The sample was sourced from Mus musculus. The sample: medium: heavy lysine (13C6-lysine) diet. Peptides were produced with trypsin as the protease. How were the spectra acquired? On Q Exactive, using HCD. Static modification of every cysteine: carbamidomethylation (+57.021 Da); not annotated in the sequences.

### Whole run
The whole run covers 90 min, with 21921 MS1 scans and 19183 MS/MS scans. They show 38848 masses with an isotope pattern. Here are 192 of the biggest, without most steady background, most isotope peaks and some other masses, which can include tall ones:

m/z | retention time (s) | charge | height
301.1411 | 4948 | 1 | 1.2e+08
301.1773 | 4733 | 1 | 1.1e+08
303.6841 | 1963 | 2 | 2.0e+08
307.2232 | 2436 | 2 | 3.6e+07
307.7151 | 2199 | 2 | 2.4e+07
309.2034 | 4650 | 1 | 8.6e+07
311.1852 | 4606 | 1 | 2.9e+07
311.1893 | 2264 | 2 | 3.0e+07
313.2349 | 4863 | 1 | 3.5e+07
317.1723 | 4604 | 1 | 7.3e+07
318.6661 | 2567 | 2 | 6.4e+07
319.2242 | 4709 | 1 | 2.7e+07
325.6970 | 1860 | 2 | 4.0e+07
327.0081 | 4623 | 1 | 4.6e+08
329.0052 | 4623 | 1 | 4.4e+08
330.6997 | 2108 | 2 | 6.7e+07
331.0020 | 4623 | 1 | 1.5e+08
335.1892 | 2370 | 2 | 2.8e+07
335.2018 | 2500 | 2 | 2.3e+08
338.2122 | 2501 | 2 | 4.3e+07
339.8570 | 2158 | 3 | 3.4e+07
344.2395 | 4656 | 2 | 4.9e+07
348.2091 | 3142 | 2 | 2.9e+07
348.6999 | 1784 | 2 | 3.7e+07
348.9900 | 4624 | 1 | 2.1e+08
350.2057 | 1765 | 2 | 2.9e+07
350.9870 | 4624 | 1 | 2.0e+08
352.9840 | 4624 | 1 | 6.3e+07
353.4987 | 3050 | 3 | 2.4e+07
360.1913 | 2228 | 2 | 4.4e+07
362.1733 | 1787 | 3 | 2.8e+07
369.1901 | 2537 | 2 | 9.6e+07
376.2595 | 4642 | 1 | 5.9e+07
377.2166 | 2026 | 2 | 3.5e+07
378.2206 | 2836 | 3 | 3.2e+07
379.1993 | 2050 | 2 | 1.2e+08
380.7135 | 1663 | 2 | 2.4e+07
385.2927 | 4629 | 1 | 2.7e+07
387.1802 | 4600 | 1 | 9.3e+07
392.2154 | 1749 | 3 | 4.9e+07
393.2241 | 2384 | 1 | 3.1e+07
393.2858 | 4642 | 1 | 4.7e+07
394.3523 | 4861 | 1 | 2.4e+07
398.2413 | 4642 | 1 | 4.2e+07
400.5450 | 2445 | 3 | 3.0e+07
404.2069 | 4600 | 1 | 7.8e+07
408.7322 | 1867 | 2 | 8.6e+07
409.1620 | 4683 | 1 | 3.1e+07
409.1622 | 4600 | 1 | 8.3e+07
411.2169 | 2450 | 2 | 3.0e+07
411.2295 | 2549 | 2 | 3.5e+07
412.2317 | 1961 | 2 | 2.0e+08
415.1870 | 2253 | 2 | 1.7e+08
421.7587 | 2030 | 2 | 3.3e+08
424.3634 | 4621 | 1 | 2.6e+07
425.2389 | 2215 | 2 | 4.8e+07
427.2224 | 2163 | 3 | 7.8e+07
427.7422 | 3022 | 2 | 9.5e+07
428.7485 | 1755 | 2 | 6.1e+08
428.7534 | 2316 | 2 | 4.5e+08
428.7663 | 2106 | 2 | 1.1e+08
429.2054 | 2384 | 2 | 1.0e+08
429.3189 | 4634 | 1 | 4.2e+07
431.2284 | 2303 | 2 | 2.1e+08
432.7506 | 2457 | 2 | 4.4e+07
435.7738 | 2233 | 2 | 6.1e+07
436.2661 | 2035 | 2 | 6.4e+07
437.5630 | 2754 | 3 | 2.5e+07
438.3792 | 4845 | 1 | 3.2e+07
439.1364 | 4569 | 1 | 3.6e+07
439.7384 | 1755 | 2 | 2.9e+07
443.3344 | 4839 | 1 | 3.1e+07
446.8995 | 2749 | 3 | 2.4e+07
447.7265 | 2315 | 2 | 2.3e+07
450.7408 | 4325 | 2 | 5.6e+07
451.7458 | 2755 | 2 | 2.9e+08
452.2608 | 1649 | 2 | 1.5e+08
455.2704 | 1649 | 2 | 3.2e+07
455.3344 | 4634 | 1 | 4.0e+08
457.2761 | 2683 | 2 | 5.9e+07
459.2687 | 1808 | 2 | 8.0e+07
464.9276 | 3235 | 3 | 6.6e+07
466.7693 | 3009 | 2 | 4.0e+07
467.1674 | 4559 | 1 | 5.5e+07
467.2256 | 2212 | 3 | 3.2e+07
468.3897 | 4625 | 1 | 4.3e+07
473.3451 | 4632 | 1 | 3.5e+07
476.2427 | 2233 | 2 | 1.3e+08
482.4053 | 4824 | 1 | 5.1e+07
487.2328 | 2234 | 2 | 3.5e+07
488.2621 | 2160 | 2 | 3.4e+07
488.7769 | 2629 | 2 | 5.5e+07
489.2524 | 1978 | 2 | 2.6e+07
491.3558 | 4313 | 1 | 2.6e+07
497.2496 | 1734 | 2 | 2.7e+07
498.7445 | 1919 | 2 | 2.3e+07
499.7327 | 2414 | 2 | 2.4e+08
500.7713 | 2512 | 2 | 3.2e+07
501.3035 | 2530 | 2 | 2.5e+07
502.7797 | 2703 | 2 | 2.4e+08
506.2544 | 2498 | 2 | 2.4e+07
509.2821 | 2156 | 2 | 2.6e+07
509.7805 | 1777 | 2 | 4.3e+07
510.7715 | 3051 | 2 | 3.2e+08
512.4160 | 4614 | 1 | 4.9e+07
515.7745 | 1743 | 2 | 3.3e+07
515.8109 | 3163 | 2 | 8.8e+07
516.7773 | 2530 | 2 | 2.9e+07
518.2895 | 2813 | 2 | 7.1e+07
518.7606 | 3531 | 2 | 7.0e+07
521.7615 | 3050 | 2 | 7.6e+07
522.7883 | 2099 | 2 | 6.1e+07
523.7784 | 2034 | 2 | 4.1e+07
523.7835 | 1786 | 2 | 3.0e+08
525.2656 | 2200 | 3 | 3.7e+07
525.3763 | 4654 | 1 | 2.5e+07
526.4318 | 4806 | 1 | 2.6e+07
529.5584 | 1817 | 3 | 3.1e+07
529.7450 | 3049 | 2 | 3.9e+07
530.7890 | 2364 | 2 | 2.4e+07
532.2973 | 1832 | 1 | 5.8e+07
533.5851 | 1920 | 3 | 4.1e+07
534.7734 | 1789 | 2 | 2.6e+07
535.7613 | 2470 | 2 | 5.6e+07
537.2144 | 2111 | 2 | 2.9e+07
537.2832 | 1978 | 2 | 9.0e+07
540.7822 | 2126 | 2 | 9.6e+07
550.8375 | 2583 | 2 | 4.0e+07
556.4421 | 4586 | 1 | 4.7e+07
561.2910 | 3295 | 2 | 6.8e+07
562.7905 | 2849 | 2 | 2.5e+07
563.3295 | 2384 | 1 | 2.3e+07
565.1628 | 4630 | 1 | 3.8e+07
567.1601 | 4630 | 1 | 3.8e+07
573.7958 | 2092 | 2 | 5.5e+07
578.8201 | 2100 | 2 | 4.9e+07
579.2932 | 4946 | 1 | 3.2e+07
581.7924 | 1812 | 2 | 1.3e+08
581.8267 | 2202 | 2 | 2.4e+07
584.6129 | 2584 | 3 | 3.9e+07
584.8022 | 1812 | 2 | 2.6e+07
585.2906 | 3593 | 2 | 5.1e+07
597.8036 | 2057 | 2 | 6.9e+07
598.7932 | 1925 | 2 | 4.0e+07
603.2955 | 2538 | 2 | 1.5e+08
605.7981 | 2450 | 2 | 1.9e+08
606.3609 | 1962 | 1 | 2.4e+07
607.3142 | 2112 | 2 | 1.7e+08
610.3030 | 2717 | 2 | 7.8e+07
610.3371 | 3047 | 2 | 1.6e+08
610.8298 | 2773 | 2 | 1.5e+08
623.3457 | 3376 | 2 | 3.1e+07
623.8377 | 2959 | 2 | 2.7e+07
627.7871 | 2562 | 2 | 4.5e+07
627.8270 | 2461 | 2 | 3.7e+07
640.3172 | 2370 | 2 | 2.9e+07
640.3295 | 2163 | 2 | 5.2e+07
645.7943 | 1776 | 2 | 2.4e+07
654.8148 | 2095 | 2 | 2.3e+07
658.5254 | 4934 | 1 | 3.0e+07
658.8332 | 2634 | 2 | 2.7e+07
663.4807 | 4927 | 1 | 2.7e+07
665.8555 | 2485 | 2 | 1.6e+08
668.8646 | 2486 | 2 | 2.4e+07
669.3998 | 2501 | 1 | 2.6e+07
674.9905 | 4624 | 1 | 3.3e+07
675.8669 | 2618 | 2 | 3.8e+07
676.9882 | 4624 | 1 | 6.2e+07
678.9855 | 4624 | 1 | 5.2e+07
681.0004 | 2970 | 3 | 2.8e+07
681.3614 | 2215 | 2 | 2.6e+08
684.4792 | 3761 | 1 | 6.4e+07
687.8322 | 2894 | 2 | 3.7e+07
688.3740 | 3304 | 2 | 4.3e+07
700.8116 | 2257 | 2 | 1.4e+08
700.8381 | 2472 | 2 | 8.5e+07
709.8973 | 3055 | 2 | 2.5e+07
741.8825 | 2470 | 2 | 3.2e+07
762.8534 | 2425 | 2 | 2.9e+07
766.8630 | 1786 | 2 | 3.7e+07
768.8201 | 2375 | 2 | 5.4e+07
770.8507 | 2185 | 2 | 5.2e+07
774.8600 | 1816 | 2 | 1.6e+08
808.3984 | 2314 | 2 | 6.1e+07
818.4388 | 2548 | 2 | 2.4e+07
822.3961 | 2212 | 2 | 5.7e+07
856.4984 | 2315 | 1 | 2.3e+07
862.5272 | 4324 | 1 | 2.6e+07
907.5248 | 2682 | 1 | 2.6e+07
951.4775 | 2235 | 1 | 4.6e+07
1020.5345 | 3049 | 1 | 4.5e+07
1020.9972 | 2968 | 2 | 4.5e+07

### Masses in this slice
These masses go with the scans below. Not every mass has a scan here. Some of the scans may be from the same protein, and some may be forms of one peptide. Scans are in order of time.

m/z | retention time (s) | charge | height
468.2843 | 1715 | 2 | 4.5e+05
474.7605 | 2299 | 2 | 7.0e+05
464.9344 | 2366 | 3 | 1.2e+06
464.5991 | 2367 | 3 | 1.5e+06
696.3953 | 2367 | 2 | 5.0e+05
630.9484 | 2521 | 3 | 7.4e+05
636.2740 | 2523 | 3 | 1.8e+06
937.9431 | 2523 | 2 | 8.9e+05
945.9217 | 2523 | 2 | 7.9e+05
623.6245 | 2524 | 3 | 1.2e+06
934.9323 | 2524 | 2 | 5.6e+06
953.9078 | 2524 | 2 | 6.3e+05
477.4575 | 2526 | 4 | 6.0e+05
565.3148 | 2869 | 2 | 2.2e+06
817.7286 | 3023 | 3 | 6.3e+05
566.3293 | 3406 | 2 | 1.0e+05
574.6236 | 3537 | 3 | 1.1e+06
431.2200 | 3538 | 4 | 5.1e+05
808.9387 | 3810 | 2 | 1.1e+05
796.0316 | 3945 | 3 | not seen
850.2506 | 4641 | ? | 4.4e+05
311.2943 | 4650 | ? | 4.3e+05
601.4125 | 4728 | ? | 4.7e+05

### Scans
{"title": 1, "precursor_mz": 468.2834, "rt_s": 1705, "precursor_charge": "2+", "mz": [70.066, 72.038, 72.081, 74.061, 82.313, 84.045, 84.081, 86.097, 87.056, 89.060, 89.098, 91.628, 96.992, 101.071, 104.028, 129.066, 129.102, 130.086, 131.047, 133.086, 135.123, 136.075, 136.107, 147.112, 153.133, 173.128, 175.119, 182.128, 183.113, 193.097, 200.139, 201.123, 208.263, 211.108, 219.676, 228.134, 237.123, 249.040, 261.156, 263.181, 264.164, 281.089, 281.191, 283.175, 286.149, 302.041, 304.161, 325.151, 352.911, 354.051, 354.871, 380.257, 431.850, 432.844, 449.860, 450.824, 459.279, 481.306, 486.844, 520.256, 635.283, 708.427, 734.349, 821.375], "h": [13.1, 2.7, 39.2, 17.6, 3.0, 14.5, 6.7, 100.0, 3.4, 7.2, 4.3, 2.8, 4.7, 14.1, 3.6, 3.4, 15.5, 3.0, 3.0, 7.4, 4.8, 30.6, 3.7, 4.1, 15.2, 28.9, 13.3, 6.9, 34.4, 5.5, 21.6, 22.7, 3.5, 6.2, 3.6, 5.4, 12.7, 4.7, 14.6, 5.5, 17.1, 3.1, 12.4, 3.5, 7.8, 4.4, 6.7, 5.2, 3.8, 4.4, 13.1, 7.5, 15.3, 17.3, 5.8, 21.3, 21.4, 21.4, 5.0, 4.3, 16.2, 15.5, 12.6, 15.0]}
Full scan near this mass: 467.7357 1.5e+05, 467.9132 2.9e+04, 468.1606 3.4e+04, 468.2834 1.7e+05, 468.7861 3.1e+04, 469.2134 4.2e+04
Rank 1: QVNITVQK[+6.0201] [almost certain]
Protein: Very-long-chain (3R)-3-hydroxyacyl-CoA dehydratase 3 (Hacd3, Q8K2C9)
Peak labels:
153.133: y1
281.191: y2
380.257: y3
481.306: y4
708.427: y6
228.134: b2
135.123: y1-H2O
136.107: y1-NH3
263.181: y2-H2O
264.164: y2-NH3
211.108: b2-NH3
325.151: b3-NH3
101.071: a1
200.139: a2
459.279: p-H2O^2
72.081: V immonium
74.061: T immonium
84.045: Q-NH3 immonium
86.097: L/I immonium
87.056: N immonium

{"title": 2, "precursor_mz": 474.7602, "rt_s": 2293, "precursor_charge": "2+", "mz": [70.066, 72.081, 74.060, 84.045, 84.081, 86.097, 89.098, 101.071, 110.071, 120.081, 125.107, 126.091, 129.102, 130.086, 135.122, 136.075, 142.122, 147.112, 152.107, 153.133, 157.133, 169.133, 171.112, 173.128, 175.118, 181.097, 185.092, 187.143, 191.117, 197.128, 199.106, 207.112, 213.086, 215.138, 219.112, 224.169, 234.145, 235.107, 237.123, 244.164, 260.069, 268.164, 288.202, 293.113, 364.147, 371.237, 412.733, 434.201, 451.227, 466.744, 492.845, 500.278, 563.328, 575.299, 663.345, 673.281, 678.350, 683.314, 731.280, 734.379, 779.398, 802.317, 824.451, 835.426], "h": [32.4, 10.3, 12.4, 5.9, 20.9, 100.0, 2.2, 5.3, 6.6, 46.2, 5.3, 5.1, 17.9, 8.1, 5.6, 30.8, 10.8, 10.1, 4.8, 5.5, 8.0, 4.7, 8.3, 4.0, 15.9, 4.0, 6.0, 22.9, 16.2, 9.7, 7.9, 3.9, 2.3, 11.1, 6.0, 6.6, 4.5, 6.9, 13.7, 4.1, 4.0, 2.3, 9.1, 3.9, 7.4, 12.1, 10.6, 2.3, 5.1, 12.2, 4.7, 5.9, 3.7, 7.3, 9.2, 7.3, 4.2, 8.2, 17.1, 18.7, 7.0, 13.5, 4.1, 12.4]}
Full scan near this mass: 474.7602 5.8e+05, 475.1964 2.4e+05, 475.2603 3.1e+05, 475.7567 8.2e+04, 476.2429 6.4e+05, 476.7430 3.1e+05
Rank 1: LTAYEFAK[+6.0201] [almost certain]
Protein: Estradiol 17-beta-dehydrogenase 11 (Hsd17b11, Q9EQ06) (or a close relative)
Peak labels:
153.133: y1
224.169: y2
371.237: y3
500.278: y4
663.345: y5
734.379: y6
835.426: y7
215.138: b2
135.122: y1-H2O
197.128: b2-H2O
268.164: b3-H2O
187.143: a2
191.117: int(FA-CO)
207.112: int(AY-CO)
219.112: int(FA)
235.107: int(AY)
293.113: int(YE)
364.147: int(AYE)
74.060: T immonium
84.045: E-H2O immonium
86.097: L/I immonium
120.081: F immonium
136.075: Y immonium

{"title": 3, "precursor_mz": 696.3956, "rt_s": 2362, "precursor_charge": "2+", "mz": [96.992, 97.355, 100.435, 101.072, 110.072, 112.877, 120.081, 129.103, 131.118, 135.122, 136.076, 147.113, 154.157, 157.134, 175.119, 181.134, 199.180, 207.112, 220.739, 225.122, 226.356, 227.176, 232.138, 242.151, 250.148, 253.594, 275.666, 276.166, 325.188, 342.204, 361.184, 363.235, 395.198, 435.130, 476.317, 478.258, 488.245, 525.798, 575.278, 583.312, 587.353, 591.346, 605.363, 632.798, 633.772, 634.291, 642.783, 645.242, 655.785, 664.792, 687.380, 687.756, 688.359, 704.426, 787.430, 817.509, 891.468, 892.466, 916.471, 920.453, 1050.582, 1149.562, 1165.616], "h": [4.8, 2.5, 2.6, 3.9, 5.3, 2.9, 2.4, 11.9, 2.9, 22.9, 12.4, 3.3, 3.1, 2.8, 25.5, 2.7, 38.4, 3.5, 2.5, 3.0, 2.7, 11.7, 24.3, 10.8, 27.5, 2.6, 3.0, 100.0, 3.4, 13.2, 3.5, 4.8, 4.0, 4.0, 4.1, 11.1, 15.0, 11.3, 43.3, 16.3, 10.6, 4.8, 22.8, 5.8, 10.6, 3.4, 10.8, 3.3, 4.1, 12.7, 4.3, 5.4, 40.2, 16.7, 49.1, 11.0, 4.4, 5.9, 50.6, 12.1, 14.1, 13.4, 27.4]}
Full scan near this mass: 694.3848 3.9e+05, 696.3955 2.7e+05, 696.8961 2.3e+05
Rank 1: KGVHPGKLDVEGR [highly likely]
Protein: Uveal autoantigen with coiled-coil domains and ankyrin repeats (Uaca, Q8CGB3)
Peak labels:
175.119: y1
232.138: y2
361.184: y3
575.278: y5
688.359: y6
704.426: b7
817.509: b8
687.380: p-H2O^2
110.072: H immonium

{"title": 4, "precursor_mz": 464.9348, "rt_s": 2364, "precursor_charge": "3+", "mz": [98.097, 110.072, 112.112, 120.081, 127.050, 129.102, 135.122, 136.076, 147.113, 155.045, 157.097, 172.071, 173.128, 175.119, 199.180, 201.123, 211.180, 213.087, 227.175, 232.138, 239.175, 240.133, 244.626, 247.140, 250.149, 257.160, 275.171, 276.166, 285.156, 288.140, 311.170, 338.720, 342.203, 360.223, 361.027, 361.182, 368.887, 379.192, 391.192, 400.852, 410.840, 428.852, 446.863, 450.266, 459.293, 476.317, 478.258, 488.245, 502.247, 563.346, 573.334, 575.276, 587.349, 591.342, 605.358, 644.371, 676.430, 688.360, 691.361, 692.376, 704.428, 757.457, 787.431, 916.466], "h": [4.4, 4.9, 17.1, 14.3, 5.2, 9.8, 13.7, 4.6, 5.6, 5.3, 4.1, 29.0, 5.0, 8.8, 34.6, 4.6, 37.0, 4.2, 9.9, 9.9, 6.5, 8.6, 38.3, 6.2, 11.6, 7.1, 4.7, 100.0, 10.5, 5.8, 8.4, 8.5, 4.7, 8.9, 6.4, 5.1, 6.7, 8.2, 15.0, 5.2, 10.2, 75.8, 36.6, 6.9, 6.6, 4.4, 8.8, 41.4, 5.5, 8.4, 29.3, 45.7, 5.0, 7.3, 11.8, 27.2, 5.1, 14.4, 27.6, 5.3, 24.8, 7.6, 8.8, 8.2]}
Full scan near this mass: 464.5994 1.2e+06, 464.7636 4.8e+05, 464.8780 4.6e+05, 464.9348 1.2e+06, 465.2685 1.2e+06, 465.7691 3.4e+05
Rank 1: KGVHPGKLDVEGR as its M+1 isotope [less likely]
Protein: Uveal autoantigen with coiled-coil domains and ankyrin repeats (Uaca, Q8CGB3), if the peptide is right
Peak labels:
175.119: y1
232.138: y2
361.182: y3
575.276: y5
288.140: y5^2
688.360: y6
704.428: b7
110.072: H immonium

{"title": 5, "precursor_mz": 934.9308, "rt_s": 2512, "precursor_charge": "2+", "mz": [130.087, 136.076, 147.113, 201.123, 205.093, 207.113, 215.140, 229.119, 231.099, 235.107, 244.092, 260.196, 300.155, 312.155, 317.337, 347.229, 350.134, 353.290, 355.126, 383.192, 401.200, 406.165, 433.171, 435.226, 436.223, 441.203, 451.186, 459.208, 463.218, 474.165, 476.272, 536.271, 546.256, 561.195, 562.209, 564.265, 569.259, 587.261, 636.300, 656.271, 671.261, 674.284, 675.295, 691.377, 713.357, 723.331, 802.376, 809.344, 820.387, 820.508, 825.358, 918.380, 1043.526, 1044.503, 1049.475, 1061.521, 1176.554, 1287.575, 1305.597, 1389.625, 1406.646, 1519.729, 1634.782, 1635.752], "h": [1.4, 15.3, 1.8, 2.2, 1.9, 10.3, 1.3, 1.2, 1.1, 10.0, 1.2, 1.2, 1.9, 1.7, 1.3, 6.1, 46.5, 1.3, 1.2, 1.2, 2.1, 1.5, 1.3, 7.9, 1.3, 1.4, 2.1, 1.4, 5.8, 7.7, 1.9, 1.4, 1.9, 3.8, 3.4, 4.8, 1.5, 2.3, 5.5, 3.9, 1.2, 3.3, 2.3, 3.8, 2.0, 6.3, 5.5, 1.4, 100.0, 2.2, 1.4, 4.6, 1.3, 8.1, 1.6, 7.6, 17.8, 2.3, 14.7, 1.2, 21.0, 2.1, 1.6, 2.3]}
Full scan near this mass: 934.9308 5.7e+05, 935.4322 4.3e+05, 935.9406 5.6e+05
Rank 1: YADLTEDQLPSCESLK [almost certain]
Protein: Phosphoglycerate mutase 1 (Pgam1, Q9DBJ1)
Peak labels:
147.113: y1
260.196: y2
347.229: y3
476.272: y4
636.300: y5
723.331: y6
820.387: y7
1061.521: y9
1176.554: y10
1305.597: y11
1406.646: y12
1519.729: y13
235.107: b2
350.134: b3
463.218: b4
564.265: b5
1049.475: b9
130.087: y1-NH3
802.376: y7-H2O
1043.526: y9-H2O
1044.503: y9-NH3
1287.575: y11-H2O
1389.625: y12-NH3
546.256: b5-H2O
675.295: b6-H2O
918.380: b8-H2O
207.113: a2
435.226: a4
536.271: a5
201.123: int(SL)
215.140: int(LT)
229.119: int(DL)
231.099: int(TE)
244.092: int(DQ)
300.155: int(ADL)
401.200: int(ADLT)
459.208: int(DLTE)
474.165: int(PSCE)
561.195: int(PSCES)
674.284: int(PSCESL)
136.076: Y immonium

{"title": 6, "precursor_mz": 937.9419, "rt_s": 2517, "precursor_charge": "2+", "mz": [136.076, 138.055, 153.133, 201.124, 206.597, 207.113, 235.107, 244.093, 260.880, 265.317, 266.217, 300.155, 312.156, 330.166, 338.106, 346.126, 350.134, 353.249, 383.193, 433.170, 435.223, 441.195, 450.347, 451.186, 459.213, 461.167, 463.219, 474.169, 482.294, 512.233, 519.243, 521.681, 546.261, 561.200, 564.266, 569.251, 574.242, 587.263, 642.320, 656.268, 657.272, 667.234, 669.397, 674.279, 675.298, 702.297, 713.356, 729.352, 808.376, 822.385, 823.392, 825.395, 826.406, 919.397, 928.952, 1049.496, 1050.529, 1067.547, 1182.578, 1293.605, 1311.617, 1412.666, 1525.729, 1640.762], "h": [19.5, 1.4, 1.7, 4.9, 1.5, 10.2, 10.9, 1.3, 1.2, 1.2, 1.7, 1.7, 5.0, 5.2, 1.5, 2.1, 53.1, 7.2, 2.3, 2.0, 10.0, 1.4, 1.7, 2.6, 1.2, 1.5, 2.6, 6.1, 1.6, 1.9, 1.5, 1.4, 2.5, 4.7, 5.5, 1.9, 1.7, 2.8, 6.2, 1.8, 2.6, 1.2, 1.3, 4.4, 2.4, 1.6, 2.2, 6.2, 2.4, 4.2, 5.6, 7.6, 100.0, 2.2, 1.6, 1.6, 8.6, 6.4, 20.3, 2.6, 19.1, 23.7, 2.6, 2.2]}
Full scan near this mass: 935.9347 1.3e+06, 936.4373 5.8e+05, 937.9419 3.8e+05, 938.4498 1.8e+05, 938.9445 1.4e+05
Against scan 5, this peptide measures about 6.02 Da heavier. The peaks in common include scan 5's b2, b3, b4 and b5. Shifted by that mass: that scan's y1 to 153.133, y2 to 266.217, y3 to 353.249, y4 to 482.294, y5 to 642.320.
Rank 1: YADLTEDQLPSCESLK[+6.0201] [almost certain]
Protein: Phosphoglycerate mutase 1 (Pgam1, Q9DBJ1)
Peak labels:
153.133: y1
266.217: y2
353.249: y3
482.294: y4
642.320: y5
729.352: y6
826.406: y7
1067.547: y9
1182.578: y10
1311.617: y11
1412.666: y12
1525.729: y13
1640.762: y14
235.107: b2
350.134: b3
463.219: b4
564.266: b5
1050.529: y9-NH3
1293.605: y11-H2O
546.261: b5-H2O
675.298: b6-H2O
207.113: a2
435.223: a4
201.124: int(SL)
244.093: int(DQ)
300.155: int(ADL)
312.156: int(DLT-H2O)
330.166: int(DLT)
346.126: int(TED)
561.200: int(PSCES)
674.279: int(PSCESL)
136.076: Y immonium

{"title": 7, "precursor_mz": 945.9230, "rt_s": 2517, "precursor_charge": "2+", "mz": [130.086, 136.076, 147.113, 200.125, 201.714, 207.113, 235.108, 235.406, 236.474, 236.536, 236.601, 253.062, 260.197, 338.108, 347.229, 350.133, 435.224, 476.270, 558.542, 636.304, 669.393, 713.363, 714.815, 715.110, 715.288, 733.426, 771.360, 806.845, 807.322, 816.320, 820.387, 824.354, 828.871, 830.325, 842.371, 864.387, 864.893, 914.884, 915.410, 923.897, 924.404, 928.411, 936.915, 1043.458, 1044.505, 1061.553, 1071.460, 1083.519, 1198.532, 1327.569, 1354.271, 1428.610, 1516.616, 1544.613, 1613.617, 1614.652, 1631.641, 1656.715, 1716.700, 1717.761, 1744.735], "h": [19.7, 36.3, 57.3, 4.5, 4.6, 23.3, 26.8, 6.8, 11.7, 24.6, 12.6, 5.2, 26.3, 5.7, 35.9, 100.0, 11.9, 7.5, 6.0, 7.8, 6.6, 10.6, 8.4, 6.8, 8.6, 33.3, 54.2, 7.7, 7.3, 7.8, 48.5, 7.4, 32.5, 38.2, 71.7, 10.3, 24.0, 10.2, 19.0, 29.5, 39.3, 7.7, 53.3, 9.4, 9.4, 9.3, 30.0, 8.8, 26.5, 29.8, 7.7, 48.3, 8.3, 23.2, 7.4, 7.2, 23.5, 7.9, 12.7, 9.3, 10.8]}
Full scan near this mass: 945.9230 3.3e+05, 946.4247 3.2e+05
Against scan 5, the neutral mass is about 21.98 Da heavier. The peaks in common include that scan's b2, b3, y1, y2, y3, y4, y5 and y7. Moved by the same mass: that scan's b9 to 1071.460, y10 to 1198.532, y11 to 1327.569, y12 to 1428.610.
Rank 1: YADLTEDQLPSCESLK, carrying a sodium ion in place of a proton (+21.982 Da) at an undetermined site [highly likely]
Protein: Phosphoglycerate mutase 1 (Pgam1, Q9DBJ1)
Peak labels:
147.113: y1
260.197: y2
347.229: y3
476.270: y4
636.304: y5
820.387: y7
1198.532: y10
1327.569: y11
1428.610: y12
714.815: y12^2
771.360: y13^2
1656.715: y14
828.871: y14^2
864.387: y15^2
235.108: b2
350.133: b3
830.325: b7
1071.460: b9
1544.613: b13
1631.641: b14
1744.735: b15
130.086: y1-NH3
1044.505: y9-NH3
1613.617: b14-H2O
207.113: a2
1043.458: a9
1516.616: a13
936.915: p-H2O^2
136.076: Y immonium

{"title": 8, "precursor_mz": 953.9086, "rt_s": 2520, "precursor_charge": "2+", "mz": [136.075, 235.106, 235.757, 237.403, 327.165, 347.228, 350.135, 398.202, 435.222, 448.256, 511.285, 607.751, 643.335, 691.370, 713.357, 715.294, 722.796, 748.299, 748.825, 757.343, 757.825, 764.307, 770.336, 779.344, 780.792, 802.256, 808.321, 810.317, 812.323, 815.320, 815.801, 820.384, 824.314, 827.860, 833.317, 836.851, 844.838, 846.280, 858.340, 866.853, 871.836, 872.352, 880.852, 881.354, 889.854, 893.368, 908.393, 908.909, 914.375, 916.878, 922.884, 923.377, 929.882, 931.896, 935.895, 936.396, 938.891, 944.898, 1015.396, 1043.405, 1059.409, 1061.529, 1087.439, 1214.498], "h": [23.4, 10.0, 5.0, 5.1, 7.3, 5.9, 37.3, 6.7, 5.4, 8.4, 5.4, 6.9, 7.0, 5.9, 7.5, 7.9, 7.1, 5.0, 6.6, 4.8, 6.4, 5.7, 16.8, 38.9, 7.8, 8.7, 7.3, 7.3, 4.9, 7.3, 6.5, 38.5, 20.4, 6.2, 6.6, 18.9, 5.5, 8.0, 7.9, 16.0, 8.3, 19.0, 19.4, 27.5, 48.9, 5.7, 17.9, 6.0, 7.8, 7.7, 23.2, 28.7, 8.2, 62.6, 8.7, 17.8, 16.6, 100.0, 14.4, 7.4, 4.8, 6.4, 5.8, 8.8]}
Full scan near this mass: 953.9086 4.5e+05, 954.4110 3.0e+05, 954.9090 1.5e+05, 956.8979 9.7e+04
Rank 1: YADLTEDQLPSCESLK plus a potassium ion in place of a proton (+37.956 Da), site not determined [about even]
Protein: Phosphoglycerate mutase 1 (Pgam1, Q9DBJ1), if the peptide is right
Peak labels:
347.228: y3
820.384: y7
1061.529: y9
1214.498: y10
607.751: y10^2
722.796: y12^2
779.344: y13^2
836.851: y14^2
235.106: b2
350.135: b3
846.280: b7
1087.439: b9
770.336: y13-H2O^2
827.860: y14-H2O^2
944.898: p-H2O^2
136.075: Y immonium

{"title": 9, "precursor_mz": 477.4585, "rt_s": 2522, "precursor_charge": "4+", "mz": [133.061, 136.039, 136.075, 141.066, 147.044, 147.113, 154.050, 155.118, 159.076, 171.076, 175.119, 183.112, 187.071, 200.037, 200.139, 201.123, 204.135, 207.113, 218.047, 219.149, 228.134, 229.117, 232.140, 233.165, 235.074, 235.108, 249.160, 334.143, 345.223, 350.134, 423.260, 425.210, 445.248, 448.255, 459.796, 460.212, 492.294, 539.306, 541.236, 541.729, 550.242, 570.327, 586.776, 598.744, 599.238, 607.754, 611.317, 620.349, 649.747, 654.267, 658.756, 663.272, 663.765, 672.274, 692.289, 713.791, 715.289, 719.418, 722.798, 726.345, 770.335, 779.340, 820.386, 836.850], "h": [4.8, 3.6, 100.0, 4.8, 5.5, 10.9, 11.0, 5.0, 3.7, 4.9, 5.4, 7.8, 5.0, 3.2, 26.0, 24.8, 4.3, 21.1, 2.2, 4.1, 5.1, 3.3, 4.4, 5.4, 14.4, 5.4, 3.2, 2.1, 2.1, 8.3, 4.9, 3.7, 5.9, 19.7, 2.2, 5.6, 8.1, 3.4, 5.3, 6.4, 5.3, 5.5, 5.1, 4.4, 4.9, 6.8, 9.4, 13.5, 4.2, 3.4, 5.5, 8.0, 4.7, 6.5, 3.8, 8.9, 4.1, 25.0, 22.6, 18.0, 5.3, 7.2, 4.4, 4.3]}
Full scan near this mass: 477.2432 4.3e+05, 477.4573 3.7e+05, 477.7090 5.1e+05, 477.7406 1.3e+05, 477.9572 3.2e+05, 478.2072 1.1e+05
Rank 1: YADLTEDQLPSCESLK with a potassium ion in place of a proton (+37.956 Da) (unlocalised) [about even]
Protein: Phosphoglycerate mutase 1 (Pgam1, Q9DBJ1), if the peptide is right
Peak labels:
147.113: y1
550.242: y9^2
607.754: y10^2
672.274: y11^2
722.798: y12^2
779.340: y13^2
836.850: y14^2
235.108: b2
350.134: b3
541.236: y9-H2O^2
541.729: y9-NH3^2
598.744: y10-H2O^2
599.238: y10-NH3^2
663.272: y11-H2O^2
663.765: y11-NH3^2
713.791: y12-H2O^2
770.335: y13-H2O^2
207.113: a2
159.076: int(AD-CO)
183.112: int(SL-H2O)
187.071: int(AD)
201.123: int(SL)
229.117: int(DL)
136.075: Y immonium

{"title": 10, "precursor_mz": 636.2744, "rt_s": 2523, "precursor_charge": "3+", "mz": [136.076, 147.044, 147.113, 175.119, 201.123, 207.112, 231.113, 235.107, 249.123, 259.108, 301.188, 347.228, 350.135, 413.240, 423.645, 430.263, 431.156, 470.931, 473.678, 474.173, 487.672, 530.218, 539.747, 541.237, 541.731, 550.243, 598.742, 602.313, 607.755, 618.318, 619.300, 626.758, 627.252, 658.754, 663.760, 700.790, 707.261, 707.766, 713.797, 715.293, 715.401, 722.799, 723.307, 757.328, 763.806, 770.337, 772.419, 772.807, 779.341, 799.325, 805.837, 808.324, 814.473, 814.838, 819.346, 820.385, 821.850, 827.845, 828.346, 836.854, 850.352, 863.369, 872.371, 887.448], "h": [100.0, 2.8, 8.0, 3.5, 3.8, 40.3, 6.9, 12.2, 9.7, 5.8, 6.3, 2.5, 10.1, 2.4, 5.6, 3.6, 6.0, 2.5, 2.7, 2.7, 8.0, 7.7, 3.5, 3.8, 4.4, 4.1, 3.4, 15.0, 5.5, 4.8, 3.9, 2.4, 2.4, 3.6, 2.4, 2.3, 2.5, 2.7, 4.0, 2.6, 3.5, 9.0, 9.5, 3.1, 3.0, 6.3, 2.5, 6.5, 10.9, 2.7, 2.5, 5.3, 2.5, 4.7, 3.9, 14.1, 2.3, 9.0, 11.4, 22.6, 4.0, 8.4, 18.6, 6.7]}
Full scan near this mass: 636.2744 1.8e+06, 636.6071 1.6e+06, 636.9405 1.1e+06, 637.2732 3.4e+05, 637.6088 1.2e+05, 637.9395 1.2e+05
Rank 1: no confident match

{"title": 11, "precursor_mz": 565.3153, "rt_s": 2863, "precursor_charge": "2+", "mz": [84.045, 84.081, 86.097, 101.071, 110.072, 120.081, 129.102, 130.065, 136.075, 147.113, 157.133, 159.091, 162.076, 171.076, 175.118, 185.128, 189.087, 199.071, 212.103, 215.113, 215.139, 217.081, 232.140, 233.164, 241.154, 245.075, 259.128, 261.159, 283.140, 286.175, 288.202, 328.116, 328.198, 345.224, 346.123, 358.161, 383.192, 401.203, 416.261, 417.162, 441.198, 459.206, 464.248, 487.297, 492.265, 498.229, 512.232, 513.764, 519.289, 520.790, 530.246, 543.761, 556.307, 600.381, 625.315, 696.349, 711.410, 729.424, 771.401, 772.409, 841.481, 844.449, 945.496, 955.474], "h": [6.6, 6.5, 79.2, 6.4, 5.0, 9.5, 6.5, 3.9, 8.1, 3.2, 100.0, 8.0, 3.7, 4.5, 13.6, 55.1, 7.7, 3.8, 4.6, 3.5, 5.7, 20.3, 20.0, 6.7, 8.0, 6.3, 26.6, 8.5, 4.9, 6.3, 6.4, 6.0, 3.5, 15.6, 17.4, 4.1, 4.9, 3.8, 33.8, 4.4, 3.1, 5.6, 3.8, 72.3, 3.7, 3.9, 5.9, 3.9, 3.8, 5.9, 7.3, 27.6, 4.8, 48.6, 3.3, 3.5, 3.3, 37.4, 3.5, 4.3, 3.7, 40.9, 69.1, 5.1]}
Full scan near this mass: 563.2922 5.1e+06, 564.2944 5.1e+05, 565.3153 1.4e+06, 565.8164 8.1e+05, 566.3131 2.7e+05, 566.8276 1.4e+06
Rank 1: ALTDELAALGR [almost certain]
Protein: Estradiol 17-beta-dehydrogenase 11 (Hsd17b11, Q9EQ06)
Peak labels:
175.118: y1
232.140: y2
345.224: y3
416.261: y4
487.297: y5
600.381: y6
729.424: y7
844.449: y8
945.496: y9
185.128: b2
286.175: b3
401.203: b4
530.246: b5
215.113: y2-NH3
328.198: y3-NH3
711.410: y7-H2O
464.248: y9-H2O^2
520.790: y10-H2O^2
383.192: b4-H2O
512.232: b5-H2O
625.315: b6-H2O
696.349: b7-H2O
157.133: a2
556.307: p-H2O^2
189.087: int(TD-CO)
199.071: int(TD-H2O)
215.139: int(LT)
217.081: int(TD)
245.075: int(DE)
346.123: int(TDE)
358.161: int(DEL)
459.206: int(LTDE)
84.045: E-H2O immonium
86.097: L/I immonium

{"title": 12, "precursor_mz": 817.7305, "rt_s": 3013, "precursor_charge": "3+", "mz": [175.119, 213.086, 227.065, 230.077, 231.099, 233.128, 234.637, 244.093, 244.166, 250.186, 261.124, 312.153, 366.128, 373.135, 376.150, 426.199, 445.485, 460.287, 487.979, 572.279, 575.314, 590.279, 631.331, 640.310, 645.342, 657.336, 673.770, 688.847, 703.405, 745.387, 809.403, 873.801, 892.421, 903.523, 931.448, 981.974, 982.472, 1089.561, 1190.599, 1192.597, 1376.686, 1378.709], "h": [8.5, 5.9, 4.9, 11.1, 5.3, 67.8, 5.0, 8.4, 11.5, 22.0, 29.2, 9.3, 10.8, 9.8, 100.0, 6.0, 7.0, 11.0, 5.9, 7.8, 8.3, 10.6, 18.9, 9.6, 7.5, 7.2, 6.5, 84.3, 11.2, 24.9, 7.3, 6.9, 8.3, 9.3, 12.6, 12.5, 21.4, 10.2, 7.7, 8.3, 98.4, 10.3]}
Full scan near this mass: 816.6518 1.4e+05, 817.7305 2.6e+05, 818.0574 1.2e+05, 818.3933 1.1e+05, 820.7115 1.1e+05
Rank 1: [+26.0157]-YADLTEDQLPSCESLKDTIAR [highly likely]
Protein: Phosphoglycerate mutase 1 (Pgam1, Q9DBJ1)
Peak labels:
175.119: y1
460.287: y4
575.314: y5
703.405: y6
903.523: y8
1192.597: y10
640.310: y11^2
1376.686: y12
688.847: y12^2
745.387: y13^2
809.403: y14^2
931.448: y16^2
981.974: y17^2
261.124: b2
376.150: b3
590.279: b5
572.279: b5-H2O
233.128: a2
213.086: int(TE-H2O)
231.099: int(TE)
244.093: int(DQ)
373.135: int(EDQ)
982.472: y17^2+i

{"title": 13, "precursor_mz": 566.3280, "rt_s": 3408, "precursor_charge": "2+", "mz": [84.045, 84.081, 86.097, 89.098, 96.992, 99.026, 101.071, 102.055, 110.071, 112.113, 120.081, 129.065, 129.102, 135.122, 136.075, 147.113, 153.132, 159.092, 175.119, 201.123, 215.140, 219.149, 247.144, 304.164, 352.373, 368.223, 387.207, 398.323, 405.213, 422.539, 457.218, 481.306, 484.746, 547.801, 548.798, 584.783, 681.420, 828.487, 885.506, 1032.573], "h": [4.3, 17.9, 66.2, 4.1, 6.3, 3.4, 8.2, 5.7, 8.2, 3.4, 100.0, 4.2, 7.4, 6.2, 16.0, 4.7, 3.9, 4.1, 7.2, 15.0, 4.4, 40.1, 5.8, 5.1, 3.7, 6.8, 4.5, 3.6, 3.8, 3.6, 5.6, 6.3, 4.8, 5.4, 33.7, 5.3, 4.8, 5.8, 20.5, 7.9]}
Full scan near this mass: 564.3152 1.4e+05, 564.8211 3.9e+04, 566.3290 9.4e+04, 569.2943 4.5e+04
Rank 1: VFGFSLITNK[+6.0201] [almost certain]
Protein: Purine nucleoside phosphorylase (Pnp, P23492)
Peak labels:
153.132: y1
368.223: y3
481.306: y4
681.420: y6
828.487: y7
885.506: y8
1032.573: y9
247.144: b2
304.164: b3
135.122: y1-H2O
219.149: a2
201.123: int(SL)
215.140: int(IT)
405.213: int(GFSL)
86.097: L/I immonium
120.081: F immonium

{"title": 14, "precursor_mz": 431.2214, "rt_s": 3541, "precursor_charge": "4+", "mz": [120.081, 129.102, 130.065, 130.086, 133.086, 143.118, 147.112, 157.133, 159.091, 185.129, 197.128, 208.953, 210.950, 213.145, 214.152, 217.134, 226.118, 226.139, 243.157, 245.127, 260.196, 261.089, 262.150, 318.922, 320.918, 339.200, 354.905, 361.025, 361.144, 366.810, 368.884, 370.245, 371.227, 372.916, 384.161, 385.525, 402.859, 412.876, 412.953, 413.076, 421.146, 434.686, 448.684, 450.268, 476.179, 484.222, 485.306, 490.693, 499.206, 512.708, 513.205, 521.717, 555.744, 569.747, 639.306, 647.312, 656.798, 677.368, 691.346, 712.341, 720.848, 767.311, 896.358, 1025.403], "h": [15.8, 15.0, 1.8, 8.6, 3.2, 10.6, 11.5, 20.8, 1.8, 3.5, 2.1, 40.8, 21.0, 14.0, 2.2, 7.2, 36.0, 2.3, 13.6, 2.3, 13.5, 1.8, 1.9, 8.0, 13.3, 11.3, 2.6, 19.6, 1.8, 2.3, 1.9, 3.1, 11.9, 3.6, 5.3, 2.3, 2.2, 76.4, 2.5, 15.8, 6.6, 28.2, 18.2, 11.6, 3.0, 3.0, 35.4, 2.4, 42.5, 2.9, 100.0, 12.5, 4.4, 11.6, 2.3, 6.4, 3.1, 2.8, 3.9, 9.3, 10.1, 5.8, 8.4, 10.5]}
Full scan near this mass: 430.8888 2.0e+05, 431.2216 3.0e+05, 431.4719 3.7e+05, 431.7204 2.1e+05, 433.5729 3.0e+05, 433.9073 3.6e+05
Rank 1: ALPFWNEEIVPQIK with a potassium ion in place of a proton (+37.956 Da) (unlocalised) [highly likely]
Protein: Phosphoglycerate mutase 1 (Pgam1, Q9DBJ1)
Peak labels:
147.112: y1
260.196: y2
485.306: y4
243.157: y4^2
647.312: y10^2
720.848: y11^2
185.129: b2
1025.403: b8
129.102: y1-H2O
130.086: y1-NH3
370.245: y3-H2O
371.227: y3-NH3
712.341: b6-NH3
157.133: a2
339.200: int(PQI)
120.081: F immonium
159.091: W immonium

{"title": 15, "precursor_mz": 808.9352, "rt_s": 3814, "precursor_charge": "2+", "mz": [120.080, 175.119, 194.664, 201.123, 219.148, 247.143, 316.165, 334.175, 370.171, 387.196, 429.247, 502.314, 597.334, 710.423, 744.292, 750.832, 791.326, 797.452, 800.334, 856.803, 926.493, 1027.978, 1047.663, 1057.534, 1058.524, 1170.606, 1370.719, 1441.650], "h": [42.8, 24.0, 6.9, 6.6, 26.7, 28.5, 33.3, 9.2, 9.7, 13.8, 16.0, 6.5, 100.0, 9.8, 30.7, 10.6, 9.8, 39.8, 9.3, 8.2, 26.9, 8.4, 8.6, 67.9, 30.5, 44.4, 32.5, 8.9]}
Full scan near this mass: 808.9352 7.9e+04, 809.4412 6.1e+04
Rank 1: FVSILMESIPLPDR [almost certain]
Protein: Purine nucleoside phosphorylase (Pnp, P23492)
Peak labels:
175.119: y1
387.196: y3
597.334: y5
710.423: y6
797.452: y7
926.493: y8
1057.534: y9
1170.606: y10
1370.719: y12
247.143: b2
334.175: b3
370.171: y3-NH3
316.165: b3-H2O
429.247: b4-H2O
219.148: a2
201.123: int(SI)
120.080: F immonium

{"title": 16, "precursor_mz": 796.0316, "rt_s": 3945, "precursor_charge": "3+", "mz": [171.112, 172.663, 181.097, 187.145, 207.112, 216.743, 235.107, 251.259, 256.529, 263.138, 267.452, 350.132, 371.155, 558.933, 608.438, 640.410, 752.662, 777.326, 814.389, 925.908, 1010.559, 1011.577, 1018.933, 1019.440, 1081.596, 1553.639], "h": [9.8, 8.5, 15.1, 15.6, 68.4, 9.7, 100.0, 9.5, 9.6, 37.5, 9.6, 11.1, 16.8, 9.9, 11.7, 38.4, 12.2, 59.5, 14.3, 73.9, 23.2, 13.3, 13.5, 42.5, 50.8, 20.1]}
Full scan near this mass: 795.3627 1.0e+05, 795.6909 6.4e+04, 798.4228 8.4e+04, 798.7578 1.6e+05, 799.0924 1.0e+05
Rank 1: no reliable match

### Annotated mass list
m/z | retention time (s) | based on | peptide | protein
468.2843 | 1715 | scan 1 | QVNITVQK[+6.0201] | Hacd3
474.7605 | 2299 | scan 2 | LTAYEFAK[+6.0201] | Hsd17b11 (or a close relative)
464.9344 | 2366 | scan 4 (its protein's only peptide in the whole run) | KGVHPGKLDVEGR as its M+1 isotope (only a guess) | Uaca, if the peptide is right (rests on one peptide)
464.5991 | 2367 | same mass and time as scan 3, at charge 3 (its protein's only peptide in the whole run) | KGVHPGKLDVEGR | Uaca (rests on one peptide)
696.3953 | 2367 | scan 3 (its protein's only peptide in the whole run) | KGVHPGKLDVEGR | Uaca (rests on one peptide)
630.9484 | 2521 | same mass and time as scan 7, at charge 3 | YADLTEDQLPSCESLK and a sodium ion in place of a proton (+21.982 Da), position not fixed by the fragments | Pgam1
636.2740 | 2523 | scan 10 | no label | -
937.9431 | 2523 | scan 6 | YADLTEDQLPSCESLK[+6.0201] | Pgam1
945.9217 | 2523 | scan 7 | YADLTEDQLPSCESLK and a sodium ion in place of a proton (+21.982 Da), position not fixed by the fragments | Pgam1
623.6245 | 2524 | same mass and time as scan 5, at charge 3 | YADLTEDQLPSCESLK | Pgam1
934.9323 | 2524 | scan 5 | YADLTEDQLPSCESLK | Pgam1
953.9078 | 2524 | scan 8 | YADLTEDQLPSCESLK with a potassium ion in place of a proton (+37.956 Da) (unlocalised) (only a guess) | Pgam1, if the peptide is right
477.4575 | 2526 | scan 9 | YADLTEDQLPSCESLK + a potassium ion in place of a proton (+37.956 Da) (site open) (only a guess) | Pgam1, if the peptide is right
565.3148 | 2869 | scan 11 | ALTDELAALGR | Hsd17b11
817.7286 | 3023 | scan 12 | [+26.0157]-YADLTEDQLPSCESLKDTIAR | Pgam1
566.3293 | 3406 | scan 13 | VFGFSLITNK[+6.0201] | Pnp
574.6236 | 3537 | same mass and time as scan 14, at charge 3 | ALPFWNEEIVPQIK + a potassium ion in place of a proton (+37.956 Da) (site open) | Pgam1
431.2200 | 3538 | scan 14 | ALPFWNEEIVPQIK and a potassium ion in place of a proton (+37.956 Da), position not fixed by the fragments | Pgam1
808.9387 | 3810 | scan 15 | FVSILMESIPLPDR | Pnp
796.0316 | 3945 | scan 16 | no label | -
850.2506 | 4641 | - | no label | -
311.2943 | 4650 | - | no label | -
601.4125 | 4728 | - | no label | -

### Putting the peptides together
- Scans 2 and 11: 2 peptides of Estradiol 17-beta-dehydrogenase 11 (Hsd17b11, Q9EQ06). These scans cover residues 51-58 and 198-208 of its 298 residues. 1 of the peptides could also come from a close relative.
- Scans 5, 6, 7, 12 and 14: 3 peptides of Phosphoglycerate mutase 1 (Pgam1, Q9DBJ1). These scans cover residues 142-176 of its 254 residues. Scans 8 and 9 may belong here too.
- Scans 13 and 15: 2 peptides of Purine nucleoside phosphorylase (Pnp, P23492). These scans cover residues 235-244 and 274-287 of its 289 residues.